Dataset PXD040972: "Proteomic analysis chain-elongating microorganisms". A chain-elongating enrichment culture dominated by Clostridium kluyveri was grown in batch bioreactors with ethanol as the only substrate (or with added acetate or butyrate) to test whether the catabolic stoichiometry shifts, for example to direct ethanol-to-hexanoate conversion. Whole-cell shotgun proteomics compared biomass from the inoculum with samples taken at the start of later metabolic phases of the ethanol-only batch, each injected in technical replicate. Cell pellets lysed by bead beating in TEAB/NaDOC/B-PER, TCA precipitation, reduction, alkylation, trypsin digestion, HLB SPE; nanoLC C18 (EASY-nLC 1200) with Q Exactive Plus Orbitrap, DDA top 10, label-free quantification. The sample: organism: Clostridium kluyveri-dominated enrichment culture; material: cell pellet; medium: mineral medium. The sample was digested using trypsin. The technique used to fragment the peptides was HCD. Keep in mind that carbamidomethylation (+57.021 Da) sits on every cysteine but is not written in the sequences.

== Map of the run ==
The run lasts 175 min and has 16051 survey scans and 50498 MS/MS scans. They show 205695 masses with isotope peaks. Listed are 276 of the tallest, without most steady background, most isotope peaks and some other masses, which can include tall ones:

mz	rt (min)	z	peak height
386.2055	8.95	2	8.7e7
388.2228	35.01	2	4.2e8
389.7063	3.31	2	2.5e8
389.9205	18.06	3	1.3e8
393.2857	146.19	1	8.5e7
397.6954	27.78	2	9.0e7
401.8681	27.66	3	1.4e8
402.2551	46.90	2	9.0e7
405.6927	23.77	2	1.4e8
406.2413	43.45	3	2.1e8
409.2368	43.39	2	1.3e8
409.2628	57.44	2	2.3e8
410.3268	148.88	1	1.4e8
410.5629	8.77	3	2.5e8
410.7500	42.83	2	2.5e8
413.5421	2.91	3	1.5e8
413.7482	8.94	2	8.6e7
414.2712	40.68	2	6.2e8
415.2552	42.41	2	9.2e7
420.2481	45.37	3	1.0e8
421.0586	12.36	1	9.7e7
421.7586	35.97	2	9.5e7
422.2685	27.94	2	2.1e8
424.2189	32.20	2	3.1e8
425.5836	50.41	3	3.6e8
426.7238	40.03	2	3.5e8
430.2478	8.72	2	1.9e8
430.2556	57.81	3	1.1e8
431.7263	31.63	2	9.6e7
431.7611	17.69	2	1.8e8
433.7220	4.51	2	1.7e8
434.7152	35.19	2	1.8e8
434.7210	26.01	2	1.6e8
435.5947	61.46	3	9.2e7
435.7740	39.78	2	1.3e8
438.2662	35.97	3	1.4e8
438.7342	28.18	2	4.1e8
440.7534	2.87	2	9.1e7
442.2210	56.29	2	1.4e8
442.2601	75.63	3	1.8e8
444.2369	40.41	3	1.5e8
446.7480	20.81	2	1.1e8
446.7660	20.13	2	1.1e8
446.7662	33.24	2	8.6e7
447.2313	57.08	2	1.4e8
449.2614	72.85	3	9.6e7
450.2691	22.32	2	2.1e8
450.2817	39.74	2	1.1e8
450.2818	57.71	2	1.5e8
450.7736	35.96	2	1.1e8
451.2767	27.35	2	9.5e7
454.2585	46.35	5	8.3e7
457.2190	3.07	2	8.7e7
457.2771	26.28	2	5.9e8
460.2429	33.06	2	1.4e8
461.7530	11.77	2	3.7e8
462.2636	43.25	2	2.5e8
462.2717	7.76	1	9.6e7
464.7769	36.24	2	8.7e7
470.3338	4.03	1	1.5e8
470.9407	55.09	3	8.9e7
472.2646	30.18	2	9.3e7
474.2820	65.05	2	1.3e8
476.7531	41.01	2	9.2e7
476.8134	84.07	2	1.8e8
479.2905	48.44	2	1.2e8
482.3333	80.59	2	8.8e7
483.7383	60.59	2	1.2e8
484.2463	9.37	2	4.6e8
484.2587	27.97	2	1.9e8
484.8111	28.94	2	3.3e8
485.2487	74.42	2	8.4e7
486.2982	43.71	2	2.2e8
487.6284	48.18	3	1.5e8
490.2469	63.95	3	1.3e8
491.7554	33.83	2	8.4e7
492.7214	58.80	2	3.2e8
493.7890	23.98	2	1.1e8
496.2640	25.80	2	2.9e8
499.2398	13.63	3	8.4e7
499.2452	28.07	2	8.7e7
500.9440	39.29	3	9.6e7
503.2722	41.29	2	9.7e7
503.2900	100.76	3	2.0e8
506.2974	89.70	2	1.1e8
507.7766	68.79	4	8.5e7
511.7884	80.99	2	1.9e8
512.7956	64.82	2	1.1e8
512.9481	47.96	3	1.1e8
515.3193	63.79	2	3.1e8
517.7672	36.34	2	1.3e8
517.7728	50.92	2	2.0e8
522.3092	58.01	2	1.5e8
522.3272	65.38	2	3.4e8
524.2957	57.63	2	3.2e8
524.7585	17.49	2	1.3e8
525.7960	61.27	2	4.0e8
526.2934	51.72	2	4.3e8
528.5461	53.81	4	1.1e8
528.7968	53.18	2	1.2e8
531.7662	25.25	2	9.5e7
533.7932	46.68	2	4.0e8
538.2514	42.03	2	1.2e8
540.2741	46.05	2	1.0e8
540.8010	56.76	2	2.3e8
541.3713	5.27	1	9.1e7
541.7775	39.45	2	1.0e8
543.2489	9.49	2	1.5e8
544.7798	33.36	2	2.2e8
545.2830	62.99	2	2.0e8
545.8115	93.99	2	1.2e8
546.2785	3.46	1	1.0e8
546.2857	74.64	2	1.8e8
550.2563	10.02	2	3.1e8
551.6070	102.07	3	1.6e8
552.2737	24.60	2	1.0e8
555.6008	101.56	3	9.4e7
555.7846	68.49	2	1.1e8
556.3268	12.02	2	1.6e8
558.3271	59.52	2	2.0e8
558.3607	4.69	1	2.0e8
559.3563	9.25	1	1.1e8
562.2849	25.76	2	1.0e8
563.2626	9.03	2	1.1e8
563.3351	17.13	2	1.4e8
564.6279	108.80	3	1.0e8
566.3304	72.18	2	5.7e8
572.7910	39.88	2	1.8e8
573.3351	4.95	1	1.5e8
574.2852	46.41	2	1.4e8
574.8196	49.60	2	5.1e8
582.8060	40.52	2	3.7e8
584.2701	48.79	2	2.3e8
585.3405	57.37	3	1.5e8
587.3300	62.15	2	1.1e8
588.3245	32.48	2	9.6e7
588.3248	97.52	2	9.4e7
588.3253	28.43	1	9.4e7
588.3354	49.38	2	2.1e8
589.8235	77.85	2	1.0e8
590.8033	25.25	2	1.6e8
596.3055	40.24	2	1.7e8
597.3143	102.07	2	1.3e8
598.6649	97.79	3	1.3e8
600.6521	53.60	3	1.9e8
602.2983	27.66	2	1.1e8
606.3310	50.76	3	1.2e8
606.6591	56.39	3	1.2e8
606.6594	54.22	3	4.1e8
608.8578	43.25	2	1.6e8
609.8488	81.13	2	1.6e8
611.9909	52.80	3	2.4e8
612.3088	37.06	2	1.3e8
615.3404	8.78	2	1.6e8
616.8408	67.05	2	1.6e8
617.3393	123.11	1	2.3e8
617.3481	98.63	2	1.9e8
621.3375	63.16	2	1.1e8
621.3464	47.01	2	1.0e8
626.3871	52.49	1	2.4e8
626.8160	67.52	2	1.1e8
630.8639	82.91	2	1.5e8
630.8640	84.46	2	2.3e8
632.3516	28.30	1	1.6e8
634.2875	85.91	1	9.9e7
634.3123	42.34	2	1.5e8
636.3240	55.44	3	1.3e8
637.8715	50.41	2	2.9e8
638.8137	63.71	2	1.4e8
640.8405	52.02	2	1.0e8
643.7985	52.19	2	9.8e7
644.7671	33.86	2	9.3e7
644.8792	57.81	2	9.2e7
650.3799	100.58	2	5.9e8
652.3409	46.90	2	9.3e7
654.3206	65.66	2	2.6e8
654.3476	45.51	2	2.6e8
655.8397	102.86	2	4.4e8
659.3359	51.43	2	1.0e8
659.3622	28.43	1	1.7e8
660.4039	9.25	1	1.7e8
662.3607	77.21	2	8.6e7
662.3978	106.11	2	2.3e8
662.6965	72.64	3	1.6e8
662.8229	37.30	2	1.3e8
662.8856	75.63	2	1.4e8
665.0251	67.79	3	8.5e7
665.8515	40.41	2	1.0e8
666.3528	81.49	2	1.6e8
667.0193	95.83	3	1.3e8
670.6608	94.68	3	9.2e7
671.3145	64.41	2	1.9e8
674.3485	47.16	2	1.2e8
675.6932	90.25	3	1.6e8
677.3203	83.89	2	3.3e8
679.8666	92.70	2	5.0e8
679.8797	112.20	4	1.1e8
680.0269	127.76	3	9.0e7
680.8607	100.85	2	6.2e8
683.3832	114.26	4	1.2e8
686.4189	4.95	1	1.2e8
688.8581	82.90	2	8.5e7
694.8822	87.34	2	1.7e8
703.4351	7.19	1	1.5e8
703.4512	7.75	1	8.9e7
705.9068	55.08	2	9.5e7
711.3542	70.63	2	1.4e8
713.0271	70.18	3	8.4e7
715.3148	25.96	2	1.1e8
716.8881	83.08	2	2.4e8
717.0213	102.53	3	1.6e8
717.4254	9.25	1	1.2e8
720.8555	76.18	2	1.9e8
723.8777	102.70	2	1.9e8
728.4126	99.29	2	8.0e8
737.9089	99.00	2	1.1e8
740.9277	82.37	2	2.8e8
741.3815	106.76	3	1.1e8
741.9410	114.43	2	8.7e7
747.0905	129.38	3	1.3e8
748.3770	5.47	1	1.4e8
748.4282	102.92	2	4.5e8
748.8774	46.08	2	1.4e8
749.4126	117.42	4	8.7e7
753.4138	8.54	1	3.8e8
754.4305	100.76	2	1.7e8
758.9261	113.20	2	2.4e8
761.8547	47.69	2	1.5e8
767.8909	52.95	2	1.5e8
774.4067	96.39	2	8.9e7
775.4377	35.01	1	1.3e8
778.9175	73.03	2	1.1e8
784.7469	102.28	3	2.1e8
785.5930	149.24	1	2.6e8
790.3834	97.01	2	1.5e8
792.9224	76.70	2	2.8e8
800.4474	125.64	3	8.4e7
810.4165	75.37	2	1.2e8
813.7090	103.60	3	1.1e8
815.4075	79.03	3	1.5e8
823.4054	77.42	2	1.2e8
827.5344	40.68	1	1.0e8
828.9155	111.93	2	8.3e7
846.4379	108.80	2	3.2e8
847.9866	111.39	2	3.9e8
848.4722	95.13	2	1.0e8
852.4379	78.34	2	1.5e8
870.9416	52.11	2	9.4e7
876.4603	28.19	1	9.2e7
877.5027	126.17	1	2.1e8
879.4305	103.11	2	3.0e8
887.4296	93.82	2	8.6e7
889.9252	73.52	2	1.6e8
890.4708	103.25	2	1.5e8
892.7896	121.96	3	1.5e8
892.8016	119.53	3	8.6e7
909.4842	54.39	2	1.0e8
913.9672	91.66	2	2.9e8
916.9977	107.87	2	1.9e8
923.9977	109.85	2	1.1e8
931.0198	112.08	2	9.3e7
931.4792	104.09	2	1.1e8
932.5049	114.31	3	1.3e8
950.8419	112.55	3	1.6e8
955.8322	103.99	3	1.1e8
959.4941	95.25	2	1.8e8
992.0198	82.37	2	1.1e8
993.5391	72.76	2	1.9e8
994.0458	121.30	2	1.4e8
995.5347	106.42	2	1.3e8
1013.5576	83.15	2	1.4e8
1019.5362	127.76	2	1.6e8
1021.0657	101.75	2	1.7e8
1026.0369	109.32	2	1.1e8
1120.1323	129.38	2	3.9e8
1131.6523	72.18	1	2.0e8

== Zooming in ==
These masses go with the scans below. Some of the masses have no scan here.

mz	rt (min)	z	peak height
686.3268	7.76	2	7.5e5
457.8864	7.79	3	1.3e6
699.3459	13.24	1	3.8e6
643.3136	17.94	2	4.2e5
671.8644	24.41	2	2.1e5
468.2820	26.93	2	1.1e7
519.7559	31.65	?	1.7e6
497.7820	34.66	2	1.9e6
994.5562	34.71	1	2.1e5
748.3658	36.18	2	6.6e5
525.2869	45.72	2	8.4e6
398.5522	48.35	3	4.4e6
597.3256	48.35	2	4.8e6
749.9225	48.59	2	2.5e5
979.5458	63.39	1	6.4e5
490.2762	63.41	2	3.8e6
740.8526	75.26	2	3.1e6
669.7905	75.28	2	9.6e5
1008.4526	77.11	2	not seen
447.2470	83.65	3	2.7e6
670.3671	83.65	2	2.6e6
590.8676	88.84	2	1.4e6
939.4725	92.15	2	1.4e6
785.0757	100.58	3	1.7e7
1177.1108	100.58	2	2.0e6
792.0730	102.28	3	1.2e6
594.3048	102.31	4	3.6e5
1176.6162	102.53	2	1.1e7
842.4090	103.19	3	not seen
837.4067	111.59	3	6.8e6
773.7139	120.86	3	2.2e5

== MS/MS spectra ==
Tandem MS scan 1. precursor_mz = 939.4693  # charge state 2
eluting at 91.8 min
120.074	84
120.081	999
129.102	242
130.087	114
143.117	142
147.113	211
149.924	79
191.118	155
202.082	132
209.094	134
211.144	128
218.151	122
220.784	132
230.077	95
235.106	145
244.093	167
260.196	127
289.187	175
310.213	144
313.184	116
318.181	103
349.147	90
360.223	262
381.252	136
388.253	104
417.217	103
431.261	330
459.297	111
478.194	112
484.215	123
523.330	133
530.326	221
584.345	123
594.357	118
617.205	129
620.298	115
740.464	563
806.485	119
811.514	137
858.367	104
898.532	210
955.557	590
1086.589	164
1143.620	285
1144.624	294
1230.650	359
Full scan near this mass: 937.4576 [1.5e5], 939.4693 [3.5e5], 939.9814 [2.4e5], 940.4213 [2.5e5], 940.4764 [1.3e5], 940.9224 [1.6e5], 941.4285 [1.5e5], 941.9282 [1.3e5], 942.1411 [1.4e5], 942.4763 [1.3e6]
Assignment: GLFSNESGMGSAPIVAAAAK - 0.90
Peaks accounted for: imm F at 120.081, y1-18 at 129.102, y1-17 at 130.087, a2 at 143.117, y1 at 147.113, int. SN at 202.082, int. PI at 211.144, y2 at 218.151, int. FS at 235.106, int. NE at 244.093, y3 at 289.187, int. PIV at 310.213, int. VAAA at 313.184, b3 at 318.181, int. FSN at 349.147, y4 at 360.223, int. APIV at 381.252, y5 at 431.261, int. FSNE at 478.194, y6 at 530.326, y8 at 740.464, y9 at 811.514, y10 at 898.532, y11 at 955.557, y12 at 1086.589, y13 at 1143.620, y13 M+1 at 1144.624, y14 at 1230.650

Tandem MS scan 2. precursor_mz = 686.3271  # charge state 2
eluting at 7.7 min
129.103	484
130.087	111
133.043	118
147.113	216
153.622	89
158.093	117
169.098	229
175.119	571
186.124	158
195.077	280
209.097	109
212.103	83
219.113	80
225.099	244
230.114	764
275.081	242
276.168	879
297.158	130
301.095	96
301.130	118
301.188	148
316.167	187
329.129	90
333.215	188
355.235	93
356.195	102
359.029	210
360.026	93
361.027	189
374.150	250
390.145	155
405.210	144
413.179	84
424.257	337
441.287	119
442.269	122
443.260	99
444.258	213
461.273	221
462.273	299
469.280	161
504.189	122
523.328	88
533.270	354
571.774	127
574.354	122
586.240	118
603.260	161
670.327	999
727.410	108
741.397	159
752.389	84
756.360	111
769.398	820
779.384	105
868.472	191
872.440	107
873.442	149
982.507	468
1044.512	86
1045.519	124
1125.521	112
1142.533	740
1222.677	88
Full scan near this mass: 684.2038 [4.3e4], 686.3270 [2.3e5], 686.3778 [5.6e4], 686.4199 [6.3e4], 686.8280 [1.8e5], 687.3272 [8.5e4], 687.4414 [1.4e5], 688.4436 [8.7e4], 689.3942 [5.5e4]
Assignment: TQCNVVHQETR - 0.99
Peaks accounted for: imm C(cam) at 133.043, y1-17 at 158.093, y1 at 175.119, b2-18 at 212.103, b2 at 230.114, int. CN at 275.081, y2 at 276.168, int. CNV at 374.150, b3 at 390.145, y3 at 405.210, b4 at 504.189, y4 at 533.270, y9^2+ at 571.774, b5 at 603.260, y5 at 670.327, y6 at 769.398, y7 at 868.472, y8 at 982.507, y9-17 at 1125.521, y9 at 1142.533

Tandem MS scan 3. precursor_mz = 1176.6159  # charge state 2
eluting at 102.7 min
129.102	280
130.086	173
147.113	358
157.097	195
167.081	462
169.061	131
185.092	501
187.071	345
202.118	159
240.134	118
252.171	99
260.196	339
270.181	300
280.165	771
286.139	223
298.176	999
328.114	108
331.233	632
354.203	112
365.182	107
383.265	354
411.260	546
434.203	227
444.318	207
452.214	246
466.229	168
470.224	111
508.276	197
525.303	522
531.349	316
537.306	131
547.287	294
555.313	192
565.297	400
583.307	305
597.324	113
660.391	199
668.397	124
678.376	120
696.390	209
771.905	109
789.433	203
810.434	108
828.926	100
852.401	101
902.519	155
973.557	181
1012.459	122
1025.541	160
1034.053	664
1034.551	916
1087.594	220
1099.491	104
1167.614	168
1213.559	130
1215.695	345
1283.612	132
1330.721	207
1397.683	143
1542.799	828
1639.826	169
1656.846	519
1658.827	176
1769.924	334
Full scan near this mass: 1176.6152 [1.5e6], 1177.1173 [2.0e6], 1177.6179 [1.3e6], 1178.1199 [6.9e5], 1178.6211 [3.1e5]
Assignment: EGVPSIINPDDKNALEESIALK - 0.99
Peaks accounted for: y1-18 at 129.102, y1-17 at 130.086, y1 at 147.113, int. GV at 157.097, int. PS-18 at 167.081, b2-18 at 169.061, int. PS at 185.092, b2 at 187.071, y2 at 260.196, int. PSI-18 at 280.165, b3 at 286.139, int. PSI at 298.176, int. PDD at 328.114, y3 at 331.233, b4-18 at 365.182, int. PSII at 411.260, y4 at 444.318, b5-18 at 452.214, b5 at 470.224, int. PSIIN at 525.303, y5 at 531.349, a6 at 555.313, b6-18 at 565.297, b6 at 583.307, y6 at 660.391, a7 at 668.397, b7-18 at 678.376, b7 at 696.390, y14^2+ at 771.905, y7 at 789.433, b8 at 810.434, y15^2+ at 828.926, y8 at 902.519, y9 at 973.557, y19-17^2+ at 1025.541, y19^2+ at 1034.053, y19^2+ M+1 at 1034.551, y10 at 1087.594, p-18^2+ at 1167.614, y11 at 1215.695, y12 at 1330.721, y14 at 1542.799, y15-17 at 1639.826, y15 at 1656.846, y16 at 1769.924

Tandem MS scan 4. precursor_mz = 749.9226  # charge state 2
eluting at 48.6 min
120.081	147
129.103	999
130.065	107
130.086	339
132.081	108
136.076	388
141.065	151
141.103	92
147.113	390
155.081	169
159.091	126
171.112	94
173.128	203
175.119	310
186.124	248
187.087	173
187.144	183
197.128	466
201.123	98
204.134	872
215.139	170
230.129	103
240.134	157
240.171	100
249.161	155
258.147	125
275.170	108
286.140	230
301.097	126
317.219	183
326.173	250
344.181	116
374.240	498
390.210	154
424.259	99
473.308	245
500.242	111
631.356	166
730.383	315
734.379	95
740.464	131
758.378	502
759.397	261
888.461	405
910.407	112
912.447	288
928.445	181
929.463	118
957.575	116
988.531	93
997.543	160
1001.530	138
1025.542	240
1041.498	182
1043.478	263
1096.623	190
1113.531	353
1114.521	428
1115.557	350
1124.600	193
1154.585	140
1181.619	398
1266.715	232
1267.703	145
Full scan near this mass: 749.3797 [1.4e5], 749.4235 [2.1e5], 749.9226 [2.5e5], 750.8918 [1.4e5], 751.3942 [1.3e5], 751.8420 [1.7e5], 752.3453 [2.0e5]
Assignment: RASTENVPGIVGIGK selected as M+1 - 0.99
Peaks accounted for: y1-18 at 129.103, y1-17 at 130.086, y1 at 147.113, y2-18 at 186.124, y2 at 204.134, y3 at 317.219, y4 at 374.240, y5 at 473.308, a7 at 730.383, y8 at 740.464, b7 at 758.378, b9 at 912.447, a10 at 997.543, b10 at 1025.542, b11 at 1124.600, b12 at 1181.619

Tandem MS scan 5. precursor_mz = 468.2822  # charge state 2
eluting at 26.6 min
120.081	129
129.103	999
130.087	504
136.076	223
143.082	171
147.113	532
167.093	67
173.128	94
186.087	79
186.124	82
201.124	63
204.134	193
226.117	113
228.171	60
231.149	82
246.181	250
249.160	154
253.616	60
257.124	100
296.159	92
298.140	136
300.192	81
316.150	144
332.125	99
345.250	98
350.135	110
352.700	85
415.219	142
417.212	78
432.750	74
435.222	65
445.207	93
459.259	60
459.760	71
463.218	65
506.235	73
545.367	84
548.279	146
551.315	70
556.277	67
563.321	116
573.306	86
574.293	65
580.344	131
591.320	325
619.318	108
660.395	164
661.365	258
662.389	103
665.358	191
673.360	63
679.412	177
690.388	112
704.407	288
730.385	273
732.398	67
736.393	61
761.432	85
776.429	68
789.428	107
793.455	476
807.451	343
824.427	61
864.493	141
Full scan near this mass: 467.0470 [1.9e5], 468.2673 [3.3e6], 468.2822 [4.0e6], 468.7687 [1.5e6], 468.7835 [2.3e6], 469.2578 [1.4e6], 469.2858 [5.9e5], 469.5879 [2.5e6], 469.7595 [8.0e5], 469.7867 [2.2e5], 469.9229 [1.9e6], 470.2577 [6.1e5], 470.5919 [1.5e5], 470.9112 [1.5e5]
Assignment: KFDSIVVK - 0.99
Peaks accounted for: imm F at 120.081, y1-18 at 129.103, y1-17 at 130.087, y1 at 147.113, y2-18 at 228.171, y2 at 246.181, b5^2+ at 296.159, int. DSI-18 at 298.140, int. SIV at 300.192, int. DSI at 316.150, int. FDS-18 at 332.125, y3 at 345.250, int. FDS at 350.135, int. DSIV at 415.219, int. FDSI at 463.218, y5 at 545.367, a5 at 563.321, b5-18 at 573.306, b5-17 at 574.293, b5 at 591.320, y6 at 660.395, a6 at 662.389, b6-17 at 673.360, b6 at 690.388, y7 at 807.451

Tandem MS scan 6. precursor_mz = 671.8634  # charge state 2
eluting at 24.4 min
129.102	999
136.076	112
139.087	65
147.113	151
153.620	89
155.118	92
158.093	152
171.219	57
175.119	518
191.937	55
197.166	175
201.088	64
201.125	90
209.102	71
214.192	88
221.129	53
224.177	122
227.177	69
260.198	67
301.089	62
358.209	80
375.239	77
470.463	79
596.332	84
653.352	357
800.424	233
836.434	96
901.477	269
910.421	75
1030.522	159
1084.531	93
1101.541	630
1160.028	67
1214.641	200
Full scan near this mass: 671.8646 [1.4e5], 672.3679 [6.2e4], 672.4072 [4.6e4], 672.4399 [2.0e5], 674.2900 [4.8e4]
Assignment: KIAETFGGGGHLR - 0.99
Peaks accounted for: y1-17 at 158.093, y1 at 175.119, int. AE at 201.088, a2 at 214.192, b2-18 at 224.177, y6 at 596.332, y7 at 653.352, y8 at 800.424, y9 at 901.477, y10 at 1030.522, y11-17 at 1084.531, y11 at 1101.541, y12 at 1214.641

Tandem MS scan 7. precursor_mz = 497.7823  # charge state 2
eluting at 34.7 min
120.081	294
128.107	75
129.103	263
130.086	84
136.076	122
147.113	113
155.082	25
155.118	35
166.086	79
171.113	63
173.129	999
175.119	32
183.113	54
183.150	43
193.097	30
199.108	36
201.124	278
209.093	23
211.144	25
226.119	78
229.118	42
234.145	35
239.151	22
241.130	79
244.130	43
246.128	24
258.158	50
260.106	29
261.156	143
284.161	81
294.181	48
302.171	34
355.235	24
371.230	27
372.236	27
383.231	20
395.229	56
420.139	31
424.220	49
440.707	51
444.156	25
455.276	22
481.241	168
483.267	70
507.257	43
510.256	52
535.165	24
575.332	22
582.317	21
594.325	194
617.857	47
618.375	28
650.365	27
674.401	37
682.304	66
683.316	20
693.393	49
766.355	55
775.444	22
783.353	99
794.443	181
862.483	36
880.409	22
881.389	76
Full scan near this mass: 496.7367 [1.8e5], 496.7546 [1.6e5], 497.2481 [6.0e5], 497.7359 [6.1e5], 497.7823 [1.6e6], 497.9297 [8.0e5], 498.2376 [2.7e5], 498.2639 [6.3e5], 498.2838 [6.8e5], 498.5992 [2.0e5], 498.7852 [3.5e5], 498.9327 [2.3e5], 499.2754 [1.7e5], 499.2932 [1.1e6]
Assignment: TVTVIGYNK - 0.99
Peaks accounted for: y1-18 at 129.103, y1-17 at 130.086, imm Y at 136.076, y1 at 147.113, int. IG at 171.113, a2 at 173.129, b2-18 at 183.113, b2 at 201.124, y2-17 at 244.130, y2 at 261.156, b3-18 at 284.161, b3 at 302.171, int. TVIG at 371.230, b4-18 at 383.231, y3 at 424.220, y4 at 481.241, y5 at 594.325, y6 at 693.393, y7 at 794.443

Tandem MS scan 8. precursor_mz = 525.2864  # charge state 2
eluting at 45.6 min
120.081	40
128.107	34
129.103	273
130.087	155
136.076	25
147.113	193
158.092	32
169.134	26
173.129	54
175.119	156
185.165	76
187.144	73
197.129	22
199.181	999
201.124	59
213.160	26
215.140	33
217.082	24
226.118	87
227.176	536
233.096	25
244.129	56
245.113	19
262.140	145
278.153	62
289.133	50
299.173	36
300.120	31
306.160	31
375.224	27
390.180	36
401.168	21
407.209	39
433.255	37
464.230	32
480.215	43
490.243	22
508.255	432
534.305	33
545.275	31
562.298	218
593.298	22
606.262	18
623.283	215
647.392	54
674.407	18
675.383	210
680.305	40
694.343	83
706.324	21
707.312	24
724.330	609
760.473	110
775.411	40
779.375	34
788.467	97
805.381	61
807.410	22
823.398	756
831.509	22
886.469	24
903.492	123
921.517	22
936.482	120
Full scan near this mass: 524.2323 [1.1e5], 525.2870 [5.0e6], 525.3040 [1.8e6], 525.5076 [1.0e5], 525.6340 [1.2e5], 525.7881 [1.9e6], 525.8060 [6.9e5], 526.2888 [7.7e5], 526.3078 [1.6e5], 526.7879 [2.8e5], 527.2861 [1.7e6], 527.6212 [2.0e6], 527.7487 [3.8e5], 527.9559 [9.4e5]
Assignment: LLVTDTTMR - 0.99
Peaks accounted for: y1-17 at 158.092, int. VT-28 at 173.129, y1 at 175.119, int. LV-28 at 185.165, a2 at 199.181, int. VT at 201.124, int. LV at 213.160, int. TD at 217.082, b2 at 227.176, int. TM at 233.096, y2-17 at 289.133, y2 at 306.160, y3-17 at 390.180, y3 at 407.209, y4-18 at 490.243, y4 at 508.255, y5 at 623.283, y6-18 at 706.324, y6 at 724.330, y7-18 at 805.381, y7 at 823.398, y8 at 936.482

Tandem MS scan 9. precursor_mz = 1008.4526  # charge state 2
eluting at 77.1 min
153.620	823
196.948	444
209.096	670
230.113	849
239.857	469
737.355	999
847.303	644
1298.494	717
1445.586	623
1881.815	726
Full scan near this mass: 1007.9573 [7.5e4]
Assignment: QTVIQFDSDEDQAAEYR selected as M+1 - 0.90
Peaks accounted for: b2 at 230.113, y6 at 737.355, y11 at 1298.494, y12 at 1445.586

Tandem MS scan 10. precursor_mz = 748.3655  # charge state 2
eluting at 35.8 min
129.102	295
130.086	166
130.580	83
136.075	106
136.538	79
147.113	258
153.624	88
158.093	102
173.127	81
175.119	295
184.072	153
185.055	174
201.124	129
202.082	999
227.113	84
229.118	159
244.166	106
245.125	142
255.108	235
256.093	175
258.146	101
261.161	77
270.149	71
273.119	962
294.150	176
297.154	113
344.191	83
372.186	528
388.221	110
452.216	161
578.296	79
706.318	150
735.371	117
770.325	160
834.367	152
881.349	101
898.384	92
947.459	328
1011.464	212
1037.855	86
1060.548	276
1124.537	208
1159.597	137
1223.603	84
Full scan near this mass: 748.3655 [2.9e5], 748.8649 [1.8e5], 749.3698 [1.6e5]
Assignment: NSAVILQCSASAM[+15.9949]K - 0.99
Peaks accounted for: y1-18 at 129.102, y1-17 at 130.086, y1 at 147.113, b2-18 at 184.072, b2-17 at 185.055, b2 at 202.082, a3 at 245.125, b3-18 at 255.108, b3-17 at 256.093, int. SAV at 258.146, b3 at 273.119, y2 at 294.150, a4 at 344.191, b4 at 372.186, y4-64 at 388.221, y4 at 452.216, y7-64 at 706.318, y7 at 770.325, y8-17 at 881.349, y8 at 898.384, y9-64 at 947.459, y9 at 1011.464, y10-64 at 1060.548, y10 at 1124.537, y11 at 1223.603

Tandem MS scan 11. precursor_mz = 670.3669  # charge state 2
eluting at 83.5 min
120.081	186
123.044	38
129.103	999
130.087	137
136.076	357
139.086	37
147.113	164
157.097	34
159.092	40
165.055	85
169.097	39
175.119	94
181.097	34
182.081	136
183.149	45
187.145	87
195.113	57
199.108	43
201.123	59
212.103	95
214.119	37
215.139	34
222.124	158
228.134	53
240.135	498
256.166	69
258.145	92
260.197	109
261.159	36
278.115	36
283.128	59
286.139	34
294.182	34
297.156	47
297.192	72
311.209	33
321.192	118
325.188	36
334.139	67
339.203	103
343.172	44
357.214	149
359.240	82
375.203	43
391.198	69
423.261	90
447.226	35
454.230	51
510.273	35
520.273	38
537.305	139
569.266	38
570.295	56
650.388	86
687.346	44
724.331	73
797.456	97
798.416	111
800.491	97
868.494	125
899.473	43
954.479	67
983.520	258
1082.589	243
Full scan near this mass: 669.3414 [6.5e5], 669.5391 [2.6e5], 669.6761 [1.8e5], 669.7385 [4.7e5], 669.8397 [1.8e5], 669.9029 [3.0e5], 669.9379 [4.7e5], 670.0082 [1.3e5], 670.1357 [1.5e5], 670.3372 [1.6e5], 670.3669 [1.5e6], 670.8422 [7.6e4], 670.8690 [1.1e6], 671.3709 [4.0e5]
Assignment: EKVDAFLNYIK - 0.99
Peaks accounted for: imm F at 120.081, y1-18 at 129.103, y1-17 at 130.087, imm Y at 136.076, y1 at 147.113, int. LN at 228.134, b2-18 at 240.135, b2 at 258.145, y2 at 260.197, int. FL at 261.159, int. NY at 278.115, int. VDA at 286.139, int. DAF at 334.139, b3-18 at 339.203, b3 at 357.214, int. FLN at 375.203, int. LNY at 391.198, y3 at 423.261, int. DAFL at 447.226, b4-18 at 454.230, y4-17 at 520.273, y4 at 537.305, y5 at 650.388, y6 at 797.456, y7 at 868.494, y8 at 983.520, y9 at 1082.589

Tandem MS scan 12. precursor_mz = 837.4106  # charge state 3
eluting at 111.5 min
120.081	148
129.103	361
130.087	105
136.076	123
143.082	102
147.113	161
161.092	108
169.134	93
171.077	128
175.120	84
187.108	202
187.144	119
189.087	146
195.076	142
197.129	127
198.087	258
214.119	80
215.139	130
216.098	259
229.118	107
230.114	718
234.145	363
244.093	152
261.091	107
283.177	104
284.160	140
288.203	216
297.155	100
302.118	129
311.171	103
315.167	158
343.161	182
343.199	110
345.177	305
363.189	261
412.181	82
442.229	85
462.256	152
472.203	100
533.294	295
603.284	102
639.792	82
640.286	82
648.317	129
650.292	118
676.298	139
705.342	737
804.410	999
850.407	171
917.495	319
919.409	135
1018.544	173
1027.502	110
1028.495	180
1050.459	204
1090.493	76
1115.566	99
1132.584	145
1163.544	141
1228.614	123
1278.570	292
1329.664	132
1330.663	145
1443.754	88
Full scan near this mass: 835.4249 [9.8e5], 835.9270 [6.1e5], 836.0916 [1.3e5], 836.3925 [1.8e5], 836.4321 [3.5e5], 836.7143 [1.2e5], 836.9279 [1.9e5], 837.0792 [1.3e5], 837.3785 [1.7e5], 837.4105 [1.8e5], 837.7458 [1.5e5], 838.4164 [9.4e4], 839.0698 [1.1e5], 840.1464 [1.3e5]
Assignment: STMENLKDMIDVNTIVGDAVESK selected as M+1 - 0.99
Peaks accounted for: y1-18 at 129.103, y1-17 at 130.087, y1 at 147.113, a2 at 161.092, b2-18 at 171.077, int. TI-28 at 187.144, b2 at 189.087, int. TI-18 at 197.129, int. NT-18 at 198.087, int. VN at 214.119, int. TI at 215.139, int. NT at 216.098, int. ID at 229.118, y2 at 234.145, int. EN at 244.093, int. ME at 261.091, int. VNT-18 at 297.155, b3-18 at 302.118, int. VNT at 315.167, int. VGDA at 343.161, y3-18 at 345.177, y3 at 363.189, int. IDVN at 442.229, y4 at 462.256, y5 at 533.294, b11^2+ at 639.792, y6 at 648.317, b6 at 676.298, y7 at 705.342, y8 at 804.410, y9 at 917.495, y10 at 1018.544, b9 at 1050.459, y11-17 at 1115.566, y11 at 1132.584, b10 at 1163.544, b11 at 1278.570, y13-17 at 1329.664, y13-17 M+1 at 1330.663

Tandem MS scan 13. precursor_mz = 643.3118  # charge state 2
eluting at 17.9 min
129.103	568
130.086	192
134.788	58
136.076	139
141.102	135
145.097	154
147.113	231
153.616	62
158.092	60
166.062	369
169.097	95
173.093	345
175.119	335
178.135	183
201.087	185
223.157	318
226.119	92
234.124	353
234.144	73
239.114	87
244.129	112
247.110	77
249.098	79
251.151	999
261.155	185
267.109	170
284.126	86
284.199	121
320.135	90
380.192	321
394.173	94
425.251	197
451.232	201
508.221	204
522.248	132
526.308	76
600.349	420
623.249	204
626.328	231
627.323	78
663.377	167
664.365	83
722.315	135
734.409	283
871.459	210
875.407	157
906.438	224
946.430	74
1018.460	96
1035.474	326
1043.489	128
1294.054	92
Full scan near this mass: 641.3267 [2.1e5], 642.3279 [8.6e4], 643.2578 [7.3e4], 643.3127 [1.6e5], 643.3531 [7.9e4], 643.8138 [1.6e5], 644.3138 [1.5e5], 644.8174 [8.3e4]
Assignment: LHEALVDNCSK - 0.99
Peaks accounted for: y1-18 at 129.103, y1-17 at 130.086, y1 at 147.113, a2 at 223.157, y2 at 234.144, b2 at 251.151, int. ALV at 284.199, b3 at 380.192, y3 at 394.173, b4 at 451.232, y4 at 508.221, y5 at 623.249, b6 at 663.377, y6 at 722.315, y8 at 906.438, y9-17 at 1018.460, y9 at 1035.474

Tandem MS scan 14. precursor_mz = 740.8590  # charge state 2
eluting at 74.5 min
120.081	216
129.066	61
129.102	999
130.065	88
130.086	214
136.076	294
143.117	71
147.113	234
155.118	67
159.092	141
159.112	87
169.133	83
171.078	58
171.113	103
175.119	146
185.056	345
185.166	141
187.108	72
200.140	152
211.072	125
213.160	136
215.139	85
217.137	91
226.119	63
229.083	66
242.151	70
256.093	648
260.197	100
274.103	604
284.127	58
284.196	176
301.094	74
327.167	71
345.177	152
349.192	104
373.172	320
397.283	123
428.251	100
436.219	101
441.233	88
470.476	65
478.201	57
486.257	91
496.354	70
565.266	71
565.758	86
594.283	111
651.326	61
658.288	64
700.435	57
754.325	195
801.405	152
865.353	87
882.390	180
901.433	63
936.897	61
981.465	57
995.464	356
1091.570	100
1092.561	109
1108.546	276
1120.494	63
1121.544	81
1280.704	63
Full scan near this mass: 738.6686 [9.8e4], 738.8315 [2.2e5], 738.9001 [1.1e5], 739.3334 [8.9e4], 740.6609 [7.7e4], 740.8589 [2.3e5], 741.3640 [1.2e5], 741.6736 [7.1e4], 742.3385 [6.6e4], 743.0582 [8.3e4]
Assignment: N[+0.9840]SAVILQCSASAMK - 0.98
Peaks accounted for: y1-18 at 129.102, y1-17 at 130.086, int. AV-28 at 143.117, y1 at 147.113, int. AV at 171.113, b2-18 at 185.056, int. VI-28 at 185.166, int. VI at 213.160, int. LQ at 242.151, b3-18 at 256.093, b3 at 274.103, int. AVI at 284.196, a4 at 345.177, y3 at 349.192, b4 at 373.172, int. AVIL at 397.283, y4 at 436.219, b5 at 486.257, y6 at 594.283, y7 at 754.325, y8-17 at 865.353, y8 at 882.390, y9 at 995.464, y10 at 1108.546

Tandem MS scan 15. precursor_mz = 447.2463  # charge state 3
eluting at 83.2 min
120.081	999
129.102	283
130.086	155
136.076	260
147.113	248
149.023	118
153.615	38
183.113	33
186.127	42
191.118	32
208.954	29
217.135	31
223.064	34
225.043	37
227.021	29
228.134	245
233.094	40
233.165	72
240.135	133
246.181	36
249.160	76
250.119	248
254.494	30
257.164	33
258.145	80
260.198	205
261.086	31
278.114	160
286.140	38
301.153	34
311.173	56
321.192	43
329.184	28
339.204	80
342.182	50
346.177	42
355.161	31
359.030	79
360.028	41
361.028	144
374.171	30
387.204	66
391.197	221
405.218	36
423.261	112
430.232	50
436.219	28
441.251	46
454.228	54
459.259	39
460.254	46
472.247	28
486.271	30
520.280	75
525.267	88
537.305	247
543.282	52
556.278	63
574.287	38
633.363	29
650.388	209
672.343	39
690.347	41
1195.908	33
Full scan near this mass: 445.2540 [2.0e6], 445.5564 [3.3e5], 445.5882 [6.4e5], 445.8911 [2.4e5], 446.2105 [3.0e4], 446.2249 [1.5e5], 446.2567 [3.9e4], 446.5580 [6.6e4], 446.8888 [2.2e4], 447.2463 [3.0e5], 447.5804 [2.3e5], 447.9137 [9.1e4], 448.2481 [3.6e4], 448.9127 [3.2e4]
Same neutral mass as scan 11, at another charge and at about the same time. Recurring here: scan 11's b2, y1, y2, y3, y4 and y5.
Assignment: EKVDAFLNYIK - 0.99
Peaks accounted for: imm F at 120.081, y1-18 at 129.102, y1-17 at 130.086, imm Y at 136.076, y1 at 147.113, int. LN at 228.134, b2-18 at 240.135, int. NY-28 at 250.119, b2 at 258.145, y2 at 260.198, int. NY at 278.114, int. VDA at 286.140, b3-18 at 339.204, int. LNY at 391.197, y3 at 423.261, b4-18 at 454.228, y4-17 at 520.280, b5-18 at 525.267, y4 at 537.305, b5 at 543.282, y5-17 at 633.363, y5 at 650.388, b6-18 at 672.343, b6 at 690.347

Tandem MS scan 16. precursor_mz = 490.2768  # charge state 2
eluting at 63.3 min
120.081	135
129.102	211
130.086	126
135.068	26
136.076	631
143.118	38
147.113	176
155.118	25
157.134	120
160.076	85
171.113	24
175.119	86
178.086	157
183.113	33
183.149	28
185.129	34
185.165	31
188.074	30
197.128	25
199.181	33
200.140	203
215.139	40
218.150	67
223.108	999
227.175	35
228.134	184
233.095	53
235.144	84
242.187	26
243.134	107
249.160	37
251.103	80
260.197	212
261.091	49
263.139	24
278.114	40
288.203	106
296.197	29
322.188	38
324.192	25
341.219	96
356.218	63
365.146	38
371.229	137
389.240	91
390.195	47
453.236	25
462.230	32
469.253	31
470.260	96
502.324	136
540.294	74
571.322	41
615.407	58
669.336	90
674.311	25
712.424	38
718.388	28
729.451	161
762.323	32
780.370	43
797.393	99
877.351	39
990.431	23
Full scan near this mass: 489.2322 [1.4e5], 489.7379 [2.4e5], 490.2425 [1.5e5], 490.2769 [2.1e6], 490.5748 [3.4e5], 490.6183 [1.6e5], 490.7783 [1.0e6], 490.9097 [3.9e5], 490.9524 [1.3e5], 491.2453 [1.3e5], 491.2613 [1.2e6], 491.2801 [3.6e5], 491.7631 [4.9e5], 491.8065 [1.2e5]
Assignment: SYNIIELK - 0.95
Peaks accounted for: y1-18 at 129.102, y1-17 at 130.086, imm Y at 136.076, y1 at 147.113, int. II-28 at 199.181, int. NI-28 at 200.140, int. IE-28 at 215.139, a2 at 223.108, int. II at 227.175, int. NI at 228.134, b2-18 at 233.095, y2-18 at 242.187, int. IE at 243.134, b2 at 251.103, y2 at 260.197, int. YN at 278.114, int. NII at 341.219, int. IIE at 356.218, b3 at 365.146, y3-18 at 371.229, y3 at 389.240, int. NIIE at 470.260, y4 at 502.324, y5 at 615.407, y6-17 at 712.424, y6 at 729.451

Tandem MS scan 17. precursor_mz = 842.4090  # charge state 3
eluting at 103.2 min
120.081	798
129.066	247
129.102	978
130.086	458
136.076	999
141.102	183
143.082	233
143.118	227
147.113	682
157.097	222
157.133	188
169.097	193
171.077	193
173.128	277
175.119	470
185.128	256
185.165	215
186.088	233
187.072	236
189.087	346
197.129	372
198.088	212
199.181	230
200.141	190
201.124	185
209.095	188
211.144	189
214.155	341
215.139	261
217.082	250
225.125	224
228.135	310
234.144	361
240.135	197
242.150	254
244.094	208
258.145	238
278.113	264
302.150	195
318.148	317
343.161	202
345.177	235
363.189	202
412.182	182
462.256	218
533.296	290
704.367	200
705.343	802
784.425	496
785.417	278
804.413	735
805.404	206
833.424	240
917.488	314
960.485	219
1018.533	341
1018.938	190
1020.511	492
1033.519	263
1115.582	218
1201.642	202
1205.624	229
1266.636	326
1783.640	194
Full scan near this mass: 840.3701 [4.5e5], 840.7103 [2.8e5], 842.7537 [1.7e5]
Assignment: STMENLKDM[+15.9949]IDVNTIVGDAVESK - 0.80; else STM[+15.9949]ENLKDMIDVNTIVGDAVESK - 0.10
Too few site-determining ions to place the modification firmly.
Peaks accounted for under the best match: y1-18 at 129.102, y1-17 at 130.086, y1 at 147.113, b2-18 at 171.077, b2 at 189.087, y2 at 234.144, int. GDA at 244.094, y5-18^2+ at 258.145, int. VGDA at 343.161, y3-18 at 345.177, y3 at 363.189, y4 at 462.256, y5 at 533.296, y7 at 705.343, y8 at 804.413, y9 at 917.488, y10 at 1018.533

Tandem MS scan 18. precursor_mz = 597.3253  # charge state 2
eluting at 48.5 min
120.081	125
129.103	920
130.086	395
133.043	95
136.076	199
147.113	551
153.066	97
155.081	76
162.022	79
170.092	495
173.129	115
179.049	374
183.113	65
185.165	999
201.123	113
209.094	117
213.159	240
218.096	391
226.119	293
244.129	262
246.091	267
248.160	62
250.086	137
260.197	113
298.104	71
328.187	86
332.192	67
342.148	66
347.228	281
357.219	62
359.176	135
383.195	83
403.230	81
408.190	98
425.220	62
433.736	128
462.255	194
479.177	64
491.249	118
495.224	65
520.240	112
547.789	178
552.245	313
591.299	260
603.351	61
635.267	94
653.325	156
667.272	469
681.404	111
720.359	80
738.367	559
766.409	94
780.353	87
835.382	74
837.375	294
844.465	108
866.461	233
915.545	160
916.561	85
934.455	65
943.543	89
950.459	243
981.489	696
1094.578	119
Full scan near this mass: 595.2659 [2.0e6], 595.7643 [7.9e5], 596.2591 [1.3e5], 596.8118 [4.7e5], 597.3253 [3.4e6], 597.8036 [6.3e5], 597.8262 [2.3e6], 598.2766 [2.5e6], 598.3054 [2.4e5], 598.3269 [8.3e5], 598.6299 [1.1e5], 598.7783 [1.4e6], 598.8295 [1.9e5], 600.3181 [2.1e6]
Assignment: IVN[+0.9840]KEFSDIK - 0.85; else IVN[+0.9840]KFESDIK - 0.05
These differ by one swap of neighbours.
Peaks accounted for under the best match: imm F at 120.081, y1-18 at 129.103, y1-17 at 130.086, y1 at 147.113, a2 at 185.165, b2 at 213.159, y2 at 260.197, b3 at 328.187, y7-17^2+ at 425.220, y7^2+ at 433.736, y4 at 462.255, int. EFSD at 479.177, y8^2+ at 491.249, int. N[+0.9840]KEF at 520.240, y6-18 at 720.359, y6 at 738.367, y7 at 866.461, b8 at 934.455, y8 at 981.489

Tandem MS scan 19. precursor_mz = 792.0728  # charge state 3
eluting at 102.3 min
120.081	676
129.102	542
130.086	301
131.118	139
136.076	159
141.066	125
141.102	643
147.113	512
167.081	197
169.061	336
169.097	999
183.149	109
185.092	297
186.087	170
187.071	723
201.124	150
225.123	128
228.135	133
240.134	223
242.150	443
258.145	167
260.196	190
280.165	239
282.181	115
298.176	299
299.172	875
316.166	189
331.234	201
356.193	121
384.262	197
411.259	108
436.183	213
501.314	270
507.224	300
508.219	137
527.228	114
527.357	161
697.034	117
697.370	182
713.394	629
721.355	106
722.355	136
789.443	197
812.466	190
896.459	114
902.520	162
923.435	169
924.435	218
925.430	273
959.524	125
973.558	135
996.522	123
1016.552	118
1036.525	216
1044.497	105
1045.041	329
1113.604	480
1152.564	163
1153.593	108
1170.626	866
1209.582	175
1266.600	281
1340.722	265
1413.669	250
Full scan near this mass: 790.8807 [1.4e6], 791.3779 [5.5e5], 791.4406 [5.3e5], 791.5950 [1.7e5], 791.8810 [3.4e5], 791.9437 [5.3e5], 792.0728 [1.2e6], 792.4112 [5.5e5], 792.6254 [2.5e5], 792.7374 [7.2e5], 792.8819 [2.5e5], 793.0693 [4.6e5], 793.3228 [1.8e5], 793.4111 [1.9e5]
Against scan 3, the neutral mass is about 21.98 Da heavier. Recurring here: that scan's b2, y1, y2, y3, y7, y8 and y9. Shifted by that mass, divided by the ion's charge: that scan's y19^2+ to 1045.041.
Assignment: EGVPSIINPDDKNALEESIALK with a sodium ion in place of a proton (+21.982 Da) (unlocalised) - 0.90
Peaks accounted for: y1-18 at 129.102, y1-17 at 130.086, y1 at 147.113, b2-18 at 169.061, b2 at 187.071, a3 at 258.145, y2 at 260.196, int. PSI-18 at 280.165, int. PSI at 298.176, int. NAL at 299.172, y3 at 331.234, int. PSII at 411.259, y19^3+ at 697.034, y19^3+ M+1 at 697.370, y7 at 789.443, y16^2+ at 896.459, y8 at 902.520, y9 at 973.558, y18^2+ at 996.522, y19-17^2+ at 1036.525, b10 at 1044.497, y19^2+ at 1045.041

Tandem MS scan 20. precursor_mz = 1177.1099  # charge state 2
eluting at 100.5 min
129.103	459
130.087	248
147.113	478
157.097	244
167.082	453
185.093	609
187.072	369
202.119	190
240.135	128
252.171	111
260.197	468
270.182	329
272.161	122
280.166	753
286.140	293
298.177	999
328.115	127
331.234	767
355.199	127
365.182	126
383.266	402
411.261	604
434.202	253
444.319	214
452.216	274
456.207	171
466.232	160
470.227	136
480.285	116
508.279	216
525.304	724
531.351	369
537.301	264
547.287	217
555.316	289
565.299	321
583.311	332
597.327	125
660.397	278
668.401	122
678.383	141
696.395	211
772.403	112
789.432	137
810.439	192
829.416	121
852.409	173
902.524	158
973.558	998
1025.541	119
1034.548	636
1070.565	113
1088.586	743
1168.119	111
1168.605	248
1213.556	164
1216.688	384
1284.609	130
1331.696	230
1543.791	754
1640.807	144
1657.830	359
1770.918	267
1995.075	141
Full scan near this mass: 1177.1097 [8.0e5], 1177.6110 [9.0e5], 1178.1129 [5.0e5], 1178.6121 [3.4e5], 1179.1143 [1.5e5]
Compared with scan 3, this peptide measures about 0.99 Da heavier. Shared peaks include scan 3's y2, y3, y4, y5, y6, y7, y8 and y9. Moved by the same mass, divided by the ion's charge: scan 3's y10 to 1088.586, y11 to 1216.688, y12 to 1331.696, y14 to 1543.791, y14^2+ to 772.403.
Assignment: EGVPSIINPDDKN[+0.9840]ALEESIALK - 0.99
Peaks accounted for: y1-18 at 129.103, y1-17 at 130.087, y1 at 147.113, int. GV at 157.097, int. PS-18 at 167.082, int. PS at 185.093, b2 at 187.072, y2 at 260.197, int. SIA at 272.161, int. PSI-18 at 280.166, b3 at 286.140, int. PSI at 298.177, int. PDD at 328.115, y3 at 331.234, b4-18 at 365.182, int. PSII at 411.261, y4 at 444.319, b5-18 at 452.216, int. PDDK at 456.207, b5 at 470.227, int. PSIIN at 525.304, y5 at 531.351, a6 at 555.316, b6-18 at 565.299, b6 at 583.311, y6 at 660.397, a7 at 668.401, b7-18 at 678.383, b7 at 696.395, y14^2+ at 772.403, y7 at 789.432, b8 at 810.439, y15^2+ at 829.416, y8 at 902.524, y9 at 973.558, y19-18^2+ at 1025.541, y19^2+ at 1034.548, y10-18 at 1070.565, y10 at 1088.586, p-18^2+ at 1168.119, p-17^2+ at 1168.605, y11 at 1216.688, y12 at 1331.696, y14 at 1543.791, y15-17 at 1640.807, y15 at 1657.830, y16 at 1770.918

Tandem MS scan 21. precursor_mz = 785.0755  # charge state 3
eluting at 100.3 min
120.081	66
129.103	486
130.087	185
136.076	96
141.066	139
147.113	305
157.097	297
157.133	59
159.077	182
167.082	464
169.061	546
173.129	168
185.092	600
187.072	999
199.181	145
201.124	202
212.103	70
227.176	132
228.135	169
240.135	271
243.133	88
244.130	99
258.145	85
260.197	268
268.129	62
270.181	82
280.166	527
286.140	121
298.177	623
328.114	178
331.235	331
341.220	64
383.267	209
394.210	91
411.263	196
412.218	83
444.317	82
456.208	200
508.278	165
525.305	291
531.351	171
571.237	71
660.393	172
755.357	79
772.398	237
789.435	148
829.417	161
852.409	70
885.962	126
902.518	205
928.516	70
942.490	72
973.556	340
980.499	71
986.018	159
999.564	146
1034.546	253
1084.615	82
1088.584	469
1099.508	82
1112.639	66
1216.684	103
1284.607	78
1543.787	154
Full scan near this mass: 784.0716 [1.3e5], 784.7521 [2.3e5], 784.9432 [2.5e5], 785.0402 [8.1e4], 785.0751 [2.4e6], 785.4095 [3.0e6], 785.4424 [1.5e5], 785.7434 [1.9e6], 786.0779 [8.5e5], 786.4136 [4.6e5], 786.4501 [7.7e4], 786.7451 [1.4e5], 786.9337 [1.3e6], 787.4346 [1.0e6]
The same neutral mass as scan 20, at another charge and at about the same time. Shared peaks include that scan's y8, y9, y10, y11, y14, y14^2+, y15^2+ and y19^2+.
Assignment: EGVPSIINPDDKN[+0.9840]ALEESIALK - 0.99
Peaks accounted for: y1-18 at 129.103, y1-17 at 130.087, y1 at 147.113, int. GV at 157.097, a2 at 159.077, int. PS-18 at 167.082, b2-18 at 169.061, int. SI-28 at 173.129, int. PS at 185.092, b2 at 187.072, int. II-28 at 199.181, int. SI at 201.124, int. NP at 212.103, int. II at 227.176, int. IN at 228.135, int. LE at 243.133, int. DK at 244.130, a3 at 258.145, y2 at 260.197, b3-18 at 268.129, int. PSI-18 at 280.166, b3 at 286.140, int. PSI at 298.177, int. PDD at 328.114, y3 at 331.235, int. IIN at 341.220, int. PSII at 411.263, y4 at 444.317, int. PDDK at 456.208, int. PSIIN at 525.305, y5 at 531.351, int. PDDKN[+0.9840] at 571.237, y6 at 660.393, y14^2+ at 772.398, y7 at 789.435, y15^2+ at 829.417, y16^2+ at 885.962, y8 at 902.518, y9 at 973.556, y18^2+ at 986.018, y19^2+ at 1034.546, y10 at 1088.584, y11 at 1216.684, y14 at 1543.787

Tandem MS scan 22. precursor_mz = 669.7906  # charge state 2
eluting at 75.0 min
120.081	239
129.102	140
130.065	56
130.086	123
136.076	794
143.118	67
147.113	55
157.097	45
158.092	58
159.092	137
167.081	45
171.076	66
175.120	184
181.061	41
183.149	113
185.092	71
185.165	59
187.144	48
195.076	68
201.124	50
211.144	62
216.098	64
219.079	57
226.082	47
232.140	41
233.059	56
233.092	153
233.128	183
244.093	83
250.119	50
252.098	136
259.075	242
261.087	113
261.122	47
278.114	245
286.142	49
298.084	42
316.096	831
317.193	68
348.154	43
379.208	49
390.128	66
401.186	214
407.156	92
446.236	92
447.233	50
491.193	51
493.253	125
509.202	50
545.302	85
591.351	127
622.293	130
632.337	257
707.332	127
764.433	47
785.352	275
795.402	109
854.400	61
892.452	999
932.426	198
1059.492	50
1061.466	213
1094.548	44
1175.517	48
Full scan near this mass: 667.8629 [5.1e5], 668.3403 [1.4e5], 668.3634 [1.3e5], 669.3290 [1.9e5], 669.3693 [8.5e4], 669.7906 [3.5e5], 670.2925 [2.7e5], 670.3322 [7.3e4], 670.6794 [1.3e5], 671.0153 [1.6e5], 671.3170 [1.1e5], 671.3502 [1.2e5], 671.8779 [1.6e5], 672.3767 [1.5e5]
Assignment: YNEFYENFGR - 0.99
Peaks accounted for: imm F at 120.081, imm Y at 136.076, y1-17 at 158.092, y1 at 175.120, y2 at 232.140, a2 at 250.119, b2-17 at 261.087, b2 at 278.114, y3 at 379.208, b3-17 at 390.128, b3 at 407.156, y4 at 493.253, y5 at 622.293, y6 at 785.352, y7 at 932.426, y8 at 1061.466, y9 at 1175.517

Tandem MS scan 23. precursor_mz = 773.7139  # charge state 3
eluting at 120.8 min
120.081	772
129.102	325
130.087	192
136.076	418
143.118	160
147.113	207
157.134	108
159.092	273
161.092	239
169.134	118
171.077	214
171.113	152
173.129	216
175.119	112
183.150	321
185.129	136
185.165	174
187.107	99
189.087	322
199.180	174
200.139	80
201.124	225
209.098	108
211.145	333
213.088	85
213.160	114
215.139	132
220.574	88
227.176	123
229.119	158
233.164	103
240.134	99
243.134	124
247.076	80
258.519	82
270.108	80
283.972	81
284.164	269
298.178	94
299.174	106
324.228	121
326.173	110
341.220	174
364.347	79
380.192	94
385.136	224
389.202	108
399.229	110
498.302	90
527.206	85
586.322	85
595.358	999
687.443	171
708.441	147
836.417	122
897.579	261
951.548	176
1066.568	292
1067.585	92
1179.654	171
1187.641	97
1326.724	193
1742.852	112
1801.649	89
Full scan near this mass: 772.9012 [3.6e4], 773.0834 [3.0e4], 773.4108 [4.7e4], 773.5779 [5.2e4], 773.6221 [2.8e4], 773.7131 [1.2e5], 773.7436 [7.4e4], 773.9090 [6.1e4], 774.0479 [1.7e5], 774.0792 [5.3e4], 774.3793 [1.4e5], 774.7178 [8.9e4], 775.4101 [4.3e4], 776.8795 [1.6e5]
Assignment: TSLSSGDMDVFLDGWLPLTHK - 0.99
Peaks accounted for: imm F at 120.081, y1-18 at 129.102, y1-17 at 130.087, y1 at 147.113, imm W at 159.092, a2 at 161.092, b2-18 at 171.077, int. SL-28 at 173.129, int. LP-28 at 183.150, b2 at 189.087, int. SL at 201.124, int. LP at 211.145, int. LT at 215.139, int. LD at 229.119, int. DM at 247.076, b3-18 at 284.164, y5^2+ at 298.178, int. LPL at 324.228, b4 at 389.202, y4 at 498.302, y5 at 595.358, y6 at 708.441, y8 at 951.548, y9 at 1066.568, y10 at 1179.654, y11 at 1326.724

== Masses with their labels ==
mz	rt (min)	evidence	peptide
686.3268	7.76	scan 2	TQCNVVHQETR
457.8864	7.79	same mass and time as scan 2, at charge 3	TQCNVVHQETR
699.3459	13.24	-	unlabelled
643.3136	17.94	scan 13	LHEALVDNCSK
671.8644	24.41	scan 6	KIAETFGGGGHLR
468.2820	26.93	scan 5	KFDSIVVK
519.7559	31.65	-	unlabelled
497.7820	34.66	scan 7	TVTVIGYNK
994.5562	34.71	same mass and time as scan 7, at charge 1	TVTVIGYNK
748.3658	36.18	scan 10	NSAVILQCSASAM[+15.9949]K
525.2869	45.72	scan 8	LLVTDTTMR
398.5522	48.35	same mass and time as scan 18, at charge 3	IVN[+0.9840]KEFSDIK
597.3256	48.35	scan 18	IVN[+0.9840]KEFSDIK
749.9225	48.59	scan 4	RASTENVPGIVGIGK selected as M+1
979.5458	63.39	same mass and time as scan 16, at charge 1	SYNIIELK
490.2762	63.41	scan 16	SYNIIELK
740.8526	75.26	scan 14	N[+0.9840]SAVILQCSASAMK
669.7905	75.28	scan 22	YNEFYENFGR
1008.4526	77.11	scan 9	QTVIQFDSDEDQAAEYR selected as M+1
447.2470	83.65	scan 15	EKVDAFLNYIK
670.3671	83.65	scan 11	EKVDAFLNYIK
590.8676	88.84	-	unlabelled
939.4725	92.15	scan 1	GLFSNESGMGSAPIVAAAAK
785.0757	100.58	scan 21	EGVPSIINPDDKN[+0.9840]ALEESIALK
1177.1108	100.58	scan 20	EGVPSIINPDDKN[+0.9840]ALEESIALK
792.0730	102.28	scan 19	EGVPSIINPDDKNALEESIALK plus a sodium ion in place of a proton (+21.982 Da), site not determined
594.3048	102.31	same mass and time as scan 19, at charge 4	EGVPSIINPDDKNALEESIALK with a sodium ion in place of a proton (+21.982 Da) (unlocalised)
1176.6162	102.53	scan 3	EGVPSIINPDDKNALEESIALK
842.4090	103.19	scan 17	STMENLKDM[+15.9949]IDVNTIVGDAVESK (site uncertain)
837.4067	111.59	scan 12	STMENLKDMIDVNTIVGDAVESK selected as M+1
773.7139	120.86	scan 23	TSLSSGDMDVFLDGWLPLTHK